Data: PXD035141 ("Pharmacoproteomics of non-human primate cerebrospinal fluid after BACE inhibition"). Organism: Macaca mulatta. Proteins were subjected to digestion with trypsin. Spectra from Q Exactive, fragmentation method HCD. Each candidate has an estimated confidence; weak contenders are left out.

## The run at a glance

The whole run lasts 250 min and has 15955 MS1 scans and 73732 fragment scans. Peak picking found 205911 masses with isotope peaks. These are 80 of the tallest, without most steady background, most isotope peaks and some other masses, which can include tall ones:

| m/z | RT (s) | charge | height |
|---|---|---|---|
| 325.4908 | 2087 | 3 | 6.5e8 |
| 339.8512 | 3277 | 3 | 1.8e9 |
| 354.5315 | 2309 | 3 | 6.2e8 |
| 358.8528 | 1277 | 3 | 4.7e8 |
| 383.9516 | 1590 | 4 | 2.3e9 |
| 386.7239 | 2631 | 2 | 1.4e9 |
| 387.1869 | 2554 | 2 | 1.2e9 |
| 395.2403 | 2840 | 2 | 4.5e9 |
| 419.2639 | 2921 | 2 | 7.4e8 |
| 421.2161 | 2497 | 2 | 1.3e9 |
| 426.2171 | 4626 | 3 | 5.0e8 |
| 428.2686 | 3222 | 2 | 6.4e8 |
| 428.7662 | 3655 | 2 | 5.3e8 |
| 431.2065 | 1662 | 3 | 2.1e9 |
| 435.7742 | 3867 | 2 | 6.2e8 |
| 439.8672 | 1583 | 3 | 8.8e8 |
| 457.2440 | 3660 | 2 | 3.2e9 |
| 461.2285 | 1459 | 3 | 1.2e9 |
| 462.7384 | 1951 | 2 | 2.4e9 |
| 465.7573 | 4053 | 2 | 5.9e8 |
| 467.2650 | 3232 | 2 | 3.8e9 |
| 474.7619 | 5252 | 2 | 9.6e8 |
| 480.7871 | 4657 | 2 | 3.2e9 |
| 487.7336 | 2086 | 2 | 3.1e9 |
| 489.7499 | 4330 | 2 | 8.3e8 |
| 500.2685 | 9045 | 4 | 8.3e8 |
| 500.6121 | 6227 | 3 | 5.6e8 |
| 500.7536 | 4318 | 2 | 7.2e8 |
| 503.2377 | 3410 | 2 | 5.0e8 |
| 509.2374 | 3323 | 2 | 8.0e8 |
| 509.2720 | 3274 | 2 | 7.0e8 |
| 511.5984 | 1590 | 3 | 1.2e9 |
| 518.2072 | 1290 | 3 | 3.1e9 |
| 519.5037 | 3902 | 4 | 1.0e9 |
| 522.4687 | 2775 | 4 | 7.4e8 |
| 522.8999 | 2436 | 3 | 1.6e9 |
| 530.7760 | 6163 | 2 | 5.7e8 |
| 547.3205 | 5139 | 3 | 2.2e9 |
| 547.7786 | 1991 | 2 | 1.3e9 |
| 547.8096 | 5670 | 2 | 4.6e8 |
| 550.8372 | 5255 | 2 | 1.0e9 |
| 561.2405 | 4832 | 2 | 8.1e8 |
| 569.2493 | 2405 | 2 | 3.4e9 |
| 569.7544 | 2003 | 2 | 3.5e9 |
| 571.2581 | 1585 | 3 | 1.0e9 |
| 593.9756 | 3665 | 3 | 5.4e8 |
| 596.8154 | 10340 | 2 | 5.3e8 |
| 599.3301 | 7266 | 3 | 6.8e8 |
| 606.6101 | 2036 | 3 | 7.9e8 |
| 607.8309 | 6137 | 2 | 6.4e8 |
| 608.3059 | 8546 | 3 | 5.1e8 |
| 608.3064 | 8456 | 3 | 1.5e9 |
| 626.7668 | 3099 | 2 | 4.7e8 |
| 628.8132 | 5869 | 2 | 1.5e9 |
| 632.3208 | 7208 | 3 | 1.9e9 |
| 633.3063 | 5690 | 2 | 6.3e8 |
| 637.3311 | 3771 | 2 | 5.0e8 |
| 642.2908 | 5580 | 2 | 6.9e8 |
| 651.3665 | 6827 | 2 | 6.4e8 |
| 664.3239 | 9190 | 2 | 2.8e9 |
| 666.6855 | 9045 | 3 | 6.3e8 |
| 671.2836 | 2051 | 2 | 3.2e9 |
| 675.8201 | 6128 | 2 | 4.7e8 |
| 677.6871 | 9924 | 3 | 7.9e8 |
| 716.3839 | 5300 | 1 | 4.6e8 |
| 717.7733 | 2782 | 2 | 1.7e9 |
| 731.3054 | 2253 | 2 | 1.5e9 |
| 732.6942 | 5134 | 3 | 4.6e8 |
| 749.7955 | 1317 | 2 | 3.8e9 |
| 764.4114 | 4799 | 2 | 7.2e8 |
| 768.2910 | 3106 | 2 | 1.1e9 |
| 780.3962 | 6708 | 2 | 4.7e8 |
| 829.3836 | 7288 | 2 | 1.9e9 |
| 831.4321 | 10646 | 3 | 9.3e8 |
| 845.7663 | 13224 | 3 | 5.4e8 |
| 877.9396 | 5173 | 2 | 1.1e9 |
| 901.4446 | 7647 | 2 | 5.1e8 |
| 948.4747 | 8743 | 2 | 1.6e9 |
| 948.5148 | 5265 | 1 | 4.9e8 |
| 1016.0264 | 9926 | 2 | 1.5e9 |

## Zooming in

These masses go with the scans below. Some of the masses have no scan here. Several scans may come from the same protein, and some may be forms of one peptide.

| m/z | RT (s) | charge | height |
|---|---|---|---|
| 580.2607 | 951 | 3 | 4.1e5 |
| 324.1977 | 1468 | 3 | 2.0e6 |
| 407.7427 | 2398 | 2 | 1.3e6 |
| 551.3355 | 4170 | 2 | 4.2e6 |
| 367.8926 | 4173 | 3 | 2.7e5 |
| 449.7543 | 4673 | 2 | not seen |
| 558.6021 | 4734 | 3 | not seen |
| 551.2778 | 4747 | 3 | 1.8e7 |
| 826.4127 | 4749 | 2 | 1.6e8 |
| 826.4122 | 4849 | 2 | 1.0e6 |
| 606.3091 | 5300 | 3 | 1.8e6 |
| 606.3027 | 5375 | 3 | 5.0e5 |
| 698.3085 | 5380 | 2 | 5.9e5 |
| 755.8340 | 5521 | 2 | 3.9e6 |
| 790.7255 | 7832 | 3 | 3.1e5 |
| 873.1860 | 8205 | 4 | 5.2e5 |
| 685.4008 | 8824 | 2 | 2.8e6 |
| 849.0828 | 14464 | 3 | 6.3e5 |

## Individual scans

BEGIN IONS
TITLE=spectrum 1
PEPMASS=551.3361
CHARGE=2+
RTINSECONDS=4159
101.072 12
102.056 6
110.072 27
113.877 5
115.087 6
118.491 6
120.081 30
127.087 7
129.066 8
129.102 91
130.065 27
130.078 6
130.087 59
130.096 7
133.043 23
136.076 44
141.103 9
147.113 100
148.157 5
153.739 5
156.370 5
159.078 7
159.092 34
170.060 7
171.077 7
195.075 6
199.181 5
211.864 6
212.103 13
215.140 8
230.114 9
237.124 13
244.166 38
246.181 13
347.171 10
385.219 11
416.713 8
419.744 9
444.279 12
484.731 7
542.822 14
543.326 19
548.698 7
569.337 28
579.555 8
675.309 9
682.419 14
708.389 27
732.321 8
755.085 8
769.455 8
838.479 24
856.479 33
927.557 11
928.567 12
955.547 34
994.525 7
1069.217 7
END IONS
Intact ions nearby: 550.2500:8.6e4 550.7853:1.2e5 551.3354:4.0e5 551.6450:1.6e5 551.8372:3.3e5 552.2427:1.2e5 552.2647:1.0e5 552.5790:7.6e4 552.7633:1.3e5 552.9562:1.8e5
Peptide candidates:
1) RIDIALSSVK (confident, 99%)
Protein: Galectin-3-binding protein (EGK_09048, G7NH09)
Annotated peaks: y(1)-H2O at 129.102 | y(1)-NH3 at 130.087 | y(1) at 147.113 | y(2) at 246.181 | b(3) at 385.219 | b(8)-H2O^2+ at 419.744 | prec-NH3^2+ at 542.822 | b(5) at 569.337 | b(6) at 682.419 | b(7) at 769.455 | b(8)-H2O at 838.479 | b(8) at 856.479 | y(9)-H2O at 927.557 | y(9)-H2O isotope at 928.567 | b(9) at 955.547

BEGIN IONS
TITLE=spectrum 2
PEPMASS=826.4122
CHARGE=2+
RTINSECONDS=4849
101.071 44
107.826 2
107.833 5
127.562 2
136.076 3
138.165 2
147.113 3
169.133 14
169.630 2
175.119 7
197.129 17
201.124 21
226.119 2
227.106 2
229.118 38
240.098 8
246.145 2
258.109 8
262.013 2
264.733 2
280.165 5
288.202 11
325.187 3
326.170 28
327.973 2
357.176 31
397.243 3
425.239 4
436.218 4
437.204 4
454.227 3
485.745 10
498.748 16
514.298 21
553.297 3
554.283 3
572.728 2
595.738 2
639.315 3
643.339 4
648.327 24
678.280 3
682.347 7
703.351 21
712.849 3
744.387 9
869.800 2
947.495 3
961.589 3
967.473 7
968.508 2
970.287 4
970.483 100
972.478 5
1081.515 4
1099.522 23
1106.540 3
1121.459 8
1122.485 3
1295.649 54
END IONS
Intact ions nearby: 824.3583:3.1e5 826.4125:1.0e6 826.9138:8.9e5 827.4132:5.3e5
Peptide candidates:
1) VEQPVEPETEPELR (confident, 99%)
Protein: Apolipoprotein E (APOE, Q28502)
Annotated peaks: imm Q at 101.071 | internal PV-CO at 169.133 | y(1) at 175.119 | internal PV at 197.129 | a(2) at 201.124 | internal QP at 226.119 | b(2) at 229.118 | internal EQ-H2O at 240.098 | internal EQ at 258.109 | y(2) at 288.202 | internal QPV at 325.187 | internal PVE at 326.170 | b(3) at 357.176 | b(4)-H2O at 436.218 | b(4)-NH3 at 437.204 | b(4) at 454.227 | y(8)^2+ at 485.745 | y(4) at 514.298 | b(5) at 553.297 | y(11)-H2O^2+ at 639.315 | y(5) at 643.339 | y(11)^2+ at 648.327 | y(12)-H2O^2+ at 703.351 | y(6) at 744.387 | y(8) at 970.483 | y(9)-H2O at 1081.515 | y(9) at 1099.522 | y(11) at 1295.649

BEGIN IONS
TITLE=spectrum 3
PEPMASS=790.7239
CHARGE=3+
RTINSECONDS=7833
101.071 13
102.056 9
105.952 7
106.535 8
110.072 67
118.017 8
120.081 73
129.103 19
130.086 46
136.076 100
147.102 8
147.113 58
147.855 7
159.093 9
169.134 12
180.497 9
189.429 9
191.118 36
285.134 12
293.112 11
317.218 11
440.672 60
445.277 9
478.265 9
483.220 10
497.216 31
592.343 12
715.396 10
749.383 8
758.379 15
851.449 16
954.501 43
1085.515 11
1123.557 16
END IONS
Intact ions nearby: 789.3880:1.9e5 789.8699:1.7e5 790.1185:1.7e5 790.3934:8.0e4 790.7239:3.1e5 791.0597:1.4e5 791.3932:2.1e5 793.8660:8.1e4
Peptide candidates:
1) LGHYSLSPVYESGQQMFQGIK at M+1 (fairly confident, 90%)
Protein: Kallikrein related peptidase 5 (KLK5, F7GU23)
Annotated peaks: imm Q at 101.071 | imm E at 102.056 | imm H at 110.072 | imm F at 120.081 | y(1)-H2O at 129.103 | y(1)-NH3 at 130.086 | imm Y at 136.076 | y(1) at 147.113 | internal YE at 293.112 | y(3) at 317.218 | y(4) at 445.277 | y(5) at 592.343 | b(7) at 758.379 | y(7) at 851.449 | b(9) at 954.501 | y(10) at 1123.557

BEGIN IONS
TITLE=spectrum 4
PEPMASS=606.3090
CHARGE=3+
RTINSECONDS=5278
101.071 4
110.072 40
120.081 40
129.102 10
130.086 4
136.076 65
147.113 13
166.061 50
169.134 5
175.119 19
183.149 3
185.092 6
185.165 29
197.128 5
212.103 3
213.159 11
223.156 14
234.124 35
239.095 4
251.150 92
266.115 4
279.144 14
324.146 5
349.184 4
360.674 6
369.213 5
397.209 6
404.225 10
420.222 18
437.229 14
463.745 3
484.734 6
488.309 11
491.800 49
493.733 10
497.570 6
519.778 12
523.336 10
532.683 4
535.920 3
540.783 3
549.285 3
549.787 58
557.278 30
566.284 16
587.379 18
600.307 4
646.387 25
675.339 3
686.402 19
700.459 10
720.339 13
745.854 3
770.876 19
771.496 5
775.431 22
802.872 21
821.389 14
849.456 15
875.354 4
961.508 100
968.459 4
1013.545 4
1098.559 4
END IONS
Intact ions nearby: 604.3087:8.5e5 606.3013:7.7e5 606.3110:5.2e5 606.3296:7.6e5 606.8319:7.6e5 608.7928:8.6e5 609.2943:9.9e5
Peptide candidates:
1) RVPGLYYFTYHASSR (confident, 99%)
Protein: Complement C1q B chain (C1QB, G7MHG1)
Annotated peaks: imm H at 110.072 | b(2)-NH3^2+ at 120.081 | imm Y at 136.076 | y(1) at 175.119 | y(5)^2+ at 279.144 | y(3) at 349.184 | y(6)^2+ at 360.674 | y(4) at 420.222 | y(8)^2+ at 484.734 | b(5) at 523.336 | b(9)-NH3^2+ at 540.783 | b(9)^2+ at 549.285 | y(5) at 557.278 | prec-H2O^3+ at 600.307 | b(6) at 686.402 | y(6) at 720.339 | y(7) at 821.389 | b(7) at 849.456 | y(8) at 968.459

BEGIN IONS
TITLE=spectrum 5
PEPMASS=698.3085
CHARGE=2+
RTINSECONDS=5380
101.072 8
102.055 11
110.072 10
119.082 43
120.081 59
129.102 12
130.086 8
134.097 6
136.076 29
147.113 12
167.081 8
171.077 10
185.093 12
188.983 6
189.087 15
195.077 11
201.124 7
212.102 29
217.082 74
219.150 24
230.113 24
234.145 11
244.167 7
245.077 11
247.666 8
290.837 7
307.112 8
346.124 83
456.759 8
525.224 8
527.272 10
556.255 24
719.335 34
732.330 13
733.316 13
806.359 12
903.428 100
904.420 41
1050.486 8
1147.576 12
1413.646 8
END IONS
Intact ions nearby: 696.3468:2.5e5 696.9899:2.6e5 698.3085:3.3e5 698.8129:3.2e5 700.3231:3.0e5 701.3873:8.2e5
Peptide candidates:
1) TDEFPSPC(cam)LDSK (confident, 99%)
Protein: Allergin-1 (MILR1, A0A1D5Q432)
Annotated peaks: imm E at 102.055 | imm F at 120.081 | y(1)-H2O at 129.102 | y(1)-NH3 at 130.086 | y(1) at 147.113 | internal PS-H2O at 167.081 | internal PS at 185.093 | a(2) at 189.087 | b(2) at 217.082 | y(2) at 234.145 | internal DE at 245.077 | b(3) at 346.124 | y(6) at 719.335 | y(7) at 806.359 | y(8) at 903.428 | y(9) at 1050.486

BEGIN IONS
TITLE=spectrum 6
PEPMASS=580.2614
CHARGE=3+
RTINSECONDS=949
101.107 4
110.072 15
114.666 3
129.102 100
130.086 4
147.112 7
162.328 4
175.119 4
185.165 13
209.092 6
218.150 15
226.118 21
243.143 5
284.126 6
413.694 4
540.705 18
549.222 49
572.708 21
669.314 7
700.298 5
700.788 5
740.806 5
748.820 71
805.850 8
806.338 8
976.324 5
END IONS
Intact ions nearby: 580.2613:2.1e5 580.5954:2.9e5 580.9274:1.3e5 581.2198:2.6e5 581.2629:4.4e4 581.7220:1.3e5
Peptide candidates:
1) KNPGEEEEYRC(cam)EAK (fairly confident, 90%)
Protein: Allergin-1 (MILR1, A0A1D5Q432)
Annotated peaks: a(1) at 101.107 | y(1)-H2O at 129.102 | y(1)-NH3 at 130.086 | y(1) at 147.112 | y(2) at 218.150 | b(2)-NH3 at 226.118 | b(2) at 243.143 | internal PGE at 284.126 | y(6)^2+ at 413.694 | y(11)^2+ at 700.298 | y(12)^2+ at 748.820 | y(13)^2+ at 805.850

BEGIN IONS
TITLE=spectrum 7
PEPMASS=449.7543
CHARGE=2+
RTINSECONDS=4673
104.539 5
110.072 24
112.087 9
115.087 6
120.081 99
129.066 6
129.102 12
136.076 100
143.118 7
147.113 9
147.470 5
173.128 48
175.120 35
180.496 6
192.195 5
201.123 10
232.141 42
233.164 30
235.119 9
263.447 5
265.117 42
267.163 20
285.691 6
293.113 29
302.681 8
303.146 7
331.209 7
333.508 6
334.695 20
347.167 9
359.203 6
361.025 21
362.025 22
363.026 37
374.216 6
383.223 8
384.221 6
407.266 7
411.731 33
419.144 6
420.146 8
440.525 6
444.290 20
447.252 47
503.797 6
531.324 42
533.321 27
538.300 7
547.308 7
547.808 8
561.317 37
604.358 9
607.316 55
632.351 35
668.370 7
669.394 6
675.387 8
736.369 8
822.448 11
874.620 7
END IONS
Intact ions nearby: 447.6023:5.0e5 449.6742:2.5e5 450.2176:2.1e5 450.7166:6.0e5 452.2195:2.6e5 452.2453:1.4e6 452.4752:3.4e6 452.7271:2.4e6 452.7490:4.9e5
Peptide candidates: unassigned

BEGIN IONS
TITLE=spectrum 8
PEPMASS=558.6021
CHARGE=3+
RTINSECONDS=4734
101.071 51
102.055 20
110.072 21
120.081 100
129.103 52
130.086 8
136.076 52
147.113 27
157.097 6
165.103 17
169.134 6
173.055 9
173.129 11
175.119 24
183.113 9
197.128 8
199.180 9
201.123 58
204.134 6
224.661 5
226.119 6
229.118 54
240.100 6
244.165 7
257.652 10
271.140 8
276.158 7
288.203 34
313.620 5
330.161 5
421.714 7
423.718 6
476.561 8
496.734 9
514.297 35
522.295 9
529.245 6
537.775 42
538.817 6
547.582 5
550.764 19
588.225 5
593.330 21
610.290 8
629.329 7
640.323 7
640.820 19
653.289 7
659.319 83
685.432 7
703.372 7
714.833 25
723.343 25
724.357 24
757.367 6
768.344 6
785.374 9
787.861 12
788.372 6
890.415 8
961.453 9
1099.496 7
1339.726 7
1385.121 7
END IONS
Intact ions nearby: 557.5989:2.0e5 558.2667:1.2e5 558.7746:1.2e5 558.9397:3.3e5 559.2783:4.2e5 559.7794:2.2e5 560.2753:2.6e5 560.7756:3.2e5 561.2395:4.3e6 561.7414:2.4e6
Compared with scan 2, the neutral mass is about 21.97 Da heavier. The peaks in common include that scan's b(2), y(1), y(2) and y(4). Shifted by that mass, divided by the ion's charge: scan 2's y(8)^2+ to 496.734, y(11)^2+ to 659.319.
Peptide candidates:
1) VEQPVEPETEPELR, carrying a sodium ion in place of a proton (+21.982 Da) at an undetermined site (fairly confident, 90%)
Protein: Apolipoprotein E (APOE, Q28502)
Annotated peaks: imm Q at 101.071 | imm E at 102.055 | y(1) at 175.119 | a(2) at 201.123 | b(2) at 229.118 | y(4)^2+ at 257.652 | y(2) at 288.203 | y(8)^2+ at 496.734 | y(4) at 514.297 | y(11)^2+ at 659.319 | y(12)-NH3^2+ at 714.833 | y(12)^2+ at 723.343 | y(13)^2+ at 787.861

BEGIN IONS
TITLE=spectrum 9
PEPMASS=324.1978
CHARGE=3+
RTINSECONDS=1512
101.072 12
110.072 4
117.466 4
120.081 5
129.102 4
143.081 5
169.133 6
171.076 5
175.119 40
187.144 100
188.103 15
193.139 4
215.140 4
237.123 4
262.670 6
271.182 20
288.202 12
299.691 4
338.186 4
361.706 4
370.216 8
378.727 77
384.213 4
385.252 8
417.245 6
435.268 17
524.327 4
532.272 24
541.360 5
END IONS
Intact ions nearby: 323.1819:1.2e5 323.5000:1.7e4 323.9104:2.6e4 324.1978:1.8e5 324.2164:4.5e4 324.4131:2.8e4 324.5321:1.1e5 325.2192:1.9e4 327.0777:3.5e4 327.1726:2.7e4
Peptide candidates:
1) TINTPLRR (leaning, 70%)
2) anything else (doubtful, 30%)
Protein: Complement C1q B chain (C1QB, G7MHG1), if the peptide is right
Annotated peaks: y(1) at 175.119 | a(2) at 187.144 | b(2) at 215.140 | y(4)-NH3^2+ at 262.670 | y(4)^2+ at 271.182 | y(6)-NH3^2+ at 370.216 | y(6)^2+ at 378.727 | y(7)^2+ at 435.268 | y(4)-NH3 at 524.327 | y(4) at 541.360

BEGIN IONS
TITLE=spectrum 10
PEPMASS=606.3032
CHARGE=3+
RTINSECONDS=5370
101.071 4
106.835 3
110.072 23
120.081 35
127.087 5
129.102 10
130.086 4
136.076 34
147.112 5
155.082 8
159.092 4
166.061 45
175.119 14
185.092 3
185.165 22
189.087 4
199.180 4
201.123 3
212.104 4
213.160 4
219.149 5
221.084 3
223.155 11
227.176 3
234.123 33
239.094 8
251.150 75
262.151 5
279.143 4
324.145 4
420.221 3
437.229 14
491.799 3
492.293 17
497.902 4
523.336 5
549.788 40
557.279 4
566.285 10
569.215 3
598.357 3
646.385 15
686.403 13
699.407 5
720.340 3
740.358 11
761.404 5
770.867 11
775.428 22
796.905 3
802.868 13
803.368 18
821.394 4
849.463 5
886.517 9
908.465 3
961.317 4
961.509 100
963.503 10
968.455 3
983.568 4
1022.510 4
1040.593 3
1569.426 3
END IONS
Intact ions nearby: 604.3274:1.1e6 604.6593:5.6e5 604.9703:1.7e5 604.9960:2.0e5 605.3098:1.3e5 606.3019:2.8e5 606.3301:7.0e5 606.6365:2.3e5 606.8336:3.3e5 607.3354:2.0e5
The same precursor as scan 4, but 2 min later. The peaks in common include scan 4's b(7), y(1), y(4), y(5), y(5)^2+, y(6), y(7) and y(8).
Peptide candidates:
1) RVPGLYYFTYHASSR (fairly confident, 90%)
Protein: Complement C1q B chain (C1QB, G7MHG1)
Annotated peaks: imm H at 110.072 | b(2)-NH3^2+ at 120.081 | imm Y at 136.076 | y(1) at 175.119 | y(2) at 262.151 | y(5)^2+ at 279.143 | y(4) at 420.221 | b(5) at 523.336 | y(5) at 557.279 | b(6) at 686.403 | y(6) at 720.340 | y(7)-H2O at 803.368 | y(7) at 821.394 | b(7) at 849.463 | y(8) at 968.455

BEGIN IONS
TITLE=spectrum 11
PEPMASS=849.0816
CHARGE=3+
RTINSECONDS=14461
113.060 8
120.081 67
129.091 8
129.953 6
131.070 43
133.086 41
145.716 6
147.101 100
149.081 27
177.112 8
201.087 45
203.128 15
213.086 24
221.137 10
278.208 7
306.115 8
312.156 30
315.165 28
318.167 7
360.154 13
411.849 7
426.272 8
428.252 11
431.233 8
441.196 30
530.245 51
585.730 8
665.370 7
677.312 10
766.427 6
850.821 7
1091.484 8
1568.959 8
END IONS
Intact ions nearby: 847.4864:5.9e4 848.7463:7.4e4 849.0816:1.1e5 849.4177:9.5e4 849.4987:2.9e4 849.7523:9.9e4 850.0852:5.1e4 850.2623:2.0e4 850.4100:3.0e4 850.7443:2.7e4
Peptide candidates:
1) NSLLGM(ox)EGANSIFSGFLLFPDVEA at M+1 (tentative, 55%)
2) NSLLGM(ox)EGAN(deam)SIFSGFLLFPDVEA (doubtful, 5%)
3) anything else (tentative, 40%)
Protein: Complement C1q B chain (C1QB, G7MHG1), if the peptide is right
Annotated peaks (top candidate): imm F at 120.081 | y(2)-H2O at 201.087 | internal PDV at 312.156 | b(3) at 315.165 | y(3) at 318.167 | internal FPD at 360.154 | b(4) at 428.252 | internal LLGM(ox) at 431.233 | internal PDVE at 441.196 | y(5) at 530.245 | y(6) at 677.312

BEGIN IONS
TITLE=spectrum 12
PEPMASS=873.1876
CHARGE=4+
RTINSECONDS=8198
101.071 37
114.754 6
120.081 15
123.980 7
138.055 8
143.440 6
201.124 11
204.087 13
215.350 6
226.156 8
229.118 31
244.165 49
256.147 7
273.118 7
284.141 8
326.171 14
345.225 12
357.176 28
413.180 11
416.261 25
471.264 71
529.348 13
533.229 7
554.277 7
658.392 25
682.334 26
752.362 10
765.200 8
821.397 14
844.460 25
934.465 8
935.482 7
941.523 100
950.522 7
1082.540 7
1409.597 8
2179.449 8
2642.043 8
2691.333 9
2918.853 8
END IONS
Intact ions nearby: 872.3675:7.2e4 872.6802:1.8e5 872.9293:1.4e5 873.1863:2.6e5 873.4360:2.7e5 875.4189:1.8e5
Peptide candidates:
1) VEQPVEPETEPELRQQAEGQSGQPWELALGR at M+2 (fairly confident, 85%)
2) anything else (doubtful, 15%)
Protein: Apolipoprotein E (APOE, Q28502)
Annotated peaks: imm Q at 101.071 | a(2) at 201.124 | b(2) at 229.118 | internal PW-CO at 256.147 | internal GQS at 273.118 | internal PW at 284.141 | internal PVE at 326.171 | y(3) at 345.225 | b(3) at 357.176 | internal PWE at 413.180 | y(4) at 416.261 | y(8)^2+ at 471.264 | y(5) at 529.348 | y(6) at 658.392 | b(6) at 682.334 | y(7) at 844.460 | y(8) at 941.523 | y(24)-H2O at 2691.333

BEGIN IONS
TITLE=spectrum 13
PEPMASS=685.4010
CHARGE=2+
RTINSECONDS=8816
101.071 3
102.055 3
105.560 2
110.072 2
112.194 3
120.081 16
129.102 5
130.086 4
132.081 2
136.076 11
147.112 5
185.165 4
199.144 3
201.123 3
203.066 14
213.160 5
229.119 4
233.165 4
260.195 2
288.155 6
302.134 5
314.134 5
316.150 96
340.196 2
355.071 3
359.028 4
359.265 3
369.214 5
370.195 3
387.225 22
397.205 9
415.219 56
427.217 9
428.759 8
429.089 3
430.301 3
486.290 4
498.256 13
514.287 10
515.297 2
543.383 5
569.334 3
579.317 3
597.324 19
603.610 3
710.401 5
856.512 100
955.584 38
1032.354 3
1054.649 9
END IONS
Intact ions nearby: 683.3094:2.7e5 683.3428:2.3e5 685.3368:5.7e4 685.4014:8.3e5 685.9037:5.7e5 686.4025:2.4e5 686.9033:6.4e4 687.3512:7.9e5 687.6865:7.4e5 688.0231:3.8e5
Peptide candidates:
1) SDLVVPSELAVLK (confident, 99%)
Protein: Galectin-3-binding protein (EGK_09048, G7NH09)
Annotated peaks: imm E at 102.055 | y(1)-H2O at 129.102 | y(1)-NH3 at 130.086 | y(1) at 147.112 | internal LV-CO at 185.165 | internal VV at 199.144 | internal DL-CO at 201.123 | b(2) at 203.066 | internal LV at 213.160 | internal DL at 229.119 | y(2) at 260.195 | a(3) at 288.155 | internal PSE at 314.134 | b(3) at 316.150 | y(3) at 359.265 | a(4) at 387.225 | b(4)-H2O at 397.205 | b(4) at 415.219 | internal PSEL at 427.217 | y(8)^2+ at 428.759 | y(4) at 430.301 | a(5) at 486.290 | internal PSELA at 498.256 | b(5) at 514.287 | y(5) at 543.383 | internal PSELAV at 597.324 | y(8) at 856.512 | y(9) at 955.584 | y(10) at 1054.649

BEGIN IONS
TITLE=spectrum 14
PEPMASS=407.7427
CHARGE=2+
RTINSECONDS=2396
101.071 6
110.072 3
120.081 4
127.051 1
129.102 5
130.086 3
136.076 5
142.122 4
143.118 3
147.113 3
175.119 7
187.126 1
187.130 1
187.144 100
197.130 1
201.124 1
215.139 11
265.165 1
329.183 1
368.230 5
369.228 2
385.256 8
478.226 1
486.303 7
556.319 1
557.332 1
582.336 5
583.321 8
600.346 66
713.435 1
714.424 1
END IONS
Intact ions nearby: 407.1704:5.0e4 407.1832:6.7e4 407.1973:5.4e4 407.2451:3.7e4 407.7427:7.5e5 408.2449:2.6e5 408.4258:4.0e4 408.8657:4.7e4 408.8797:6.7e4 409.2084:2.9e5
Peptide candidates:
1) TINTPLR (confident, 99%)
Protein: Complement C1q B chain (C1QB, G7MHG1)
Annotated peaks: y(1) at 175.119 | a(2) at 187.144 | b(2)-H2O at 197.130 | b(2) at 215.139 | b(3) at 329.183 | y(3)-NH3 at 368.230 | y(3) at 385.256 | y(4) at 486.303 | y(5)-H2O at 582.336 | y(5)-NH3 at 583.321 | y(5) at 600.346 | y(6) at 713.435

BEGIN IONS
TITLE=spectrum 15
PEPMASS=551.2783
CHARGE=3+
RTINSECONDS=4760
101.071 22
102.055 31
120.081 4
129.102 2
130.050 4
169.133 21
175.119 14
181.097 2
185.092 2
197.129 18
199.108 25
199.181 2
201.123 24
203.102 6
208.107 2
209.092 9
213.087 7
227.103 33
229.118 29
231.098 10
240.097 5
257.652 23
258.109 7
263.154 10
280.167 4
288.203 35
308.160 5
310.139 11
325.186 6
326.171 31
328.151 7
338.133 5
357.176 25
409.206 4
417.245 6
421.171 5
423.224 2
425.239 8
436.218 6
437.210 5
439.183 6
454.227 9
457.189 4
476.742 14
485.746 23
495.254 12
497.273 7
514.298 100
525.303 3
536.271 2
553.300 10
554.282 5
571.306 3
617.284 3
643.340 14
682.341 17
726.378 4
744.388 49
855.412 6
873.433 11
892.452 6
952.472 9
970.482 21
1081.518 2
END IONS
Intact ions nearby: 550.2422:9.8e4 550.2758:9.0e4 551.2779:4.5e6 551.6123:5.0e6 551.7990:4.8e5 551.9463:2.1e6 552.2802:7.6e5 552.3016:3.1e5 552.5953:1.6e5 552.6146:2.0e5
Same neutral mass as scan 2, at another charge. The peaks in common include that scan's b(5), y(1), y(2), y(4), y(5), y(6), y(8) and y(8)^2+.
Peptide candidates:
1) VEQPVEPETEPELR (confident, 99%)
Protein: Apolipoprotein E (APOE, Q28502)
Annotated peaks: imm Q at 101.071 | imm E at 102.055 | internal PV-CO at 169.133 | y(1) at 175.119 | internal PV at 197.129 | internal EP-CO at 199.108 | a(2) at 201.123 | internal ET-CO at 203.102 | internal EP-H2O at 209.092 | internal ET-H2O at 213.087 | internal EP at 227.103 | b(2) at 229.118 | internal ET at 231.098 | internal EQ-H2O at 240.097 | y(4)^2+ at 257.652 | internal EQ at 258.109 | y(2) at 288.203 | internal PVE-H2O at 308.160 | internal PET-H2O at 310.139 | internal QPV at 325.186 | internal PVE at 326.171 | internal PET at 328.151 | b(3) at 357.176 | y(3) at 417.245 | internal PVEP at 423.224 | b(4)-H2O at 436.218 | b(4) at 454.227 | internal EPET at 457.189 | y(8)-H2O^2+ at 476.742 | y(8)^2+ at 485.746 | y(4)-NH3 at 497.273 | y(4) at 514.298 | a(5) at 525.303 | b(5)-NH3 at 536.271 | b(5) at 553.300 | y(5) at 643.340 | b(6) at 682.341 | y(6)-H2O at 726.378 | y(6) at 744.388 | y(7) at 873.433 | y(8)-H2O at 952.472 | y(8) at 970.482 | y(9)-H2O at 1081.518

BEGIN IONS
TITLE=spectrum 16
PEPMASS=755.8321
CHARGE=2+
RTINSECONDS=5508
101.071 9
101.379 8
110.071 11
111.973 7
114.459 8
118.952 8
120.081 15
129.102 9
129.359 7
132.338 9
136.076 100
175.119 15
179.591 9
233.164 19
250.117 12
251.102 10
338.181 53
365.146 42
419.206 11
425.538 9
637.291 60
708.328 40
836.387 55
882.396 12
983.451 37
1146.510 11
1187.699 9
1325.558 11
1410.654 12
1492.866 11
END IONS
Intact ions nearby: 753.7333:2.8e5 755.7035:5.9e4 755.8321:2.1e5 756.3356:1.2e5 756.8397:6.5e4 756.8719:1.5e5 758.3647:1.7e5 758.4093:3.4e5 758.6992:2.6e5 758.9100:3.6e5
Peptide candidates:
1) YSNYFQAPSDYR (confident, 99%)
Protein: Galectin-3-binding protein (EGK_09048, G7NH09)
Annotated peaks: imm Q at 101.071 | imm F at 120.081 | imm Y at 136.076 | y(1) at 175.119 | b(2) at 251.102 | y(2) at 338.181 | b(3) at 365.146 | y(5) at 637.291 | y(6) at 708.328 | y(7) at 836.387 | y(8) at 983.451 | y(9) at 1146.510

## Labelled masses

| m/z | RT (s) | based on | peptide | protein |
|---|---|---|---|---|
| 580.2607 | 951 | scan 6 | KNPGEEEEYRC(cam)EAK | MILR1 |
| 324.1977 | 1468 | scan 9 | TINTPLRR (uncertain) | C1QB, if the peptide is right |
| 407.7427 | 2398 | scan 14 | TINTPLR | C1QB |
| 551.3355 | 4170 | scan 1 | RIDIALSSVK | Galectin-3-binding protein (G7NH09) |
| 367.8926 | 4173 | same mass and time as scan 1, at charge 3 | RIDIALSSVK | Galectin-3-binding protein (G7NH09) |
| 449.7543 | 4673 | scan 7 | unlabelled | - |
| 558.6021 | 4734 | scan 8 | VEQPVEPETEPELR + a sodium ion in place of a proton (+21.982 Da) (site open) | APOE |
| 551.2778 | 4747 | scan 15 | VEQPVEPETEPELR | APOE |
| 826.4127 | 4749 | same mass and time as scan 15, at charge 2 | VEQPVEPETEPELR | APOE |
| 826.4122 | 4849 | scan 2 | VEQPVEPETEPELR | APOE |
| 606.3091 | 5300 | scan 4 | RVPGLYYFTYHASSR | C1QB |
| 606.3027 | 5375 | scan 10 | RVPGLYYFTYHASSR | C1QB |
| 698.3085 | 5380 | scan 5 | TDEFPSPC(cam)LDSK | MILR1 |
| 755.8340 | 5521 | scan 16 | YSNYFQAPSDYR | Galectin-3-binding protein (G7NH09) |
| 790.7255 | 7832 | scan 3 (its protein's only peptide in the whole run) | LGHYSLSPVYESGQQMFQGIK at M+1 | KLK5 (rests on one peptide) |
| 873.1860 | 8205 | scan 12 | VEQPVEPETEPELRQQAEGQSGQPWELALGR at M+2 | APOE |
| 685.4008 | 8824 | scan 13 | SDLVVPSELAVLK | Galectin-3-binding protein (G7NH09) |
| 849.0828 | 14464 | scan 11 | NSLLGM(ox)EGANSIFSGFLLFPDVEA at M+1 (uncertain) | C1QB, if the peptide is right |

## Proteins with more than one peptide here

- Scans 1, 13 and 16: 3 peptides of Galectin-3-binding protein (EGK_09048, G7NH09). These scans cover residues 218-227, 313-325 and 444-455 of its 586 residues.
- Scans 2, 8, 12 and 15: 2 peptides of Apolipoprotein E (APOE, Q28502). These scans cover residues 20-50 of its 295 residues.
- Scans 4, 10 and 14: 2 peptides of Complement C1q B chain (C1QB, G7MHG1). These scans cover residues 129-135 and 163-177 of its 253 residues. Scans 9 and 11 may belong here too.
- Scans 5 and 6: 2 peptides of Allergin-1 (MILR1, A0A1D5Q432). These scans cover residues 31-42 and 186-199 of its 343 residues.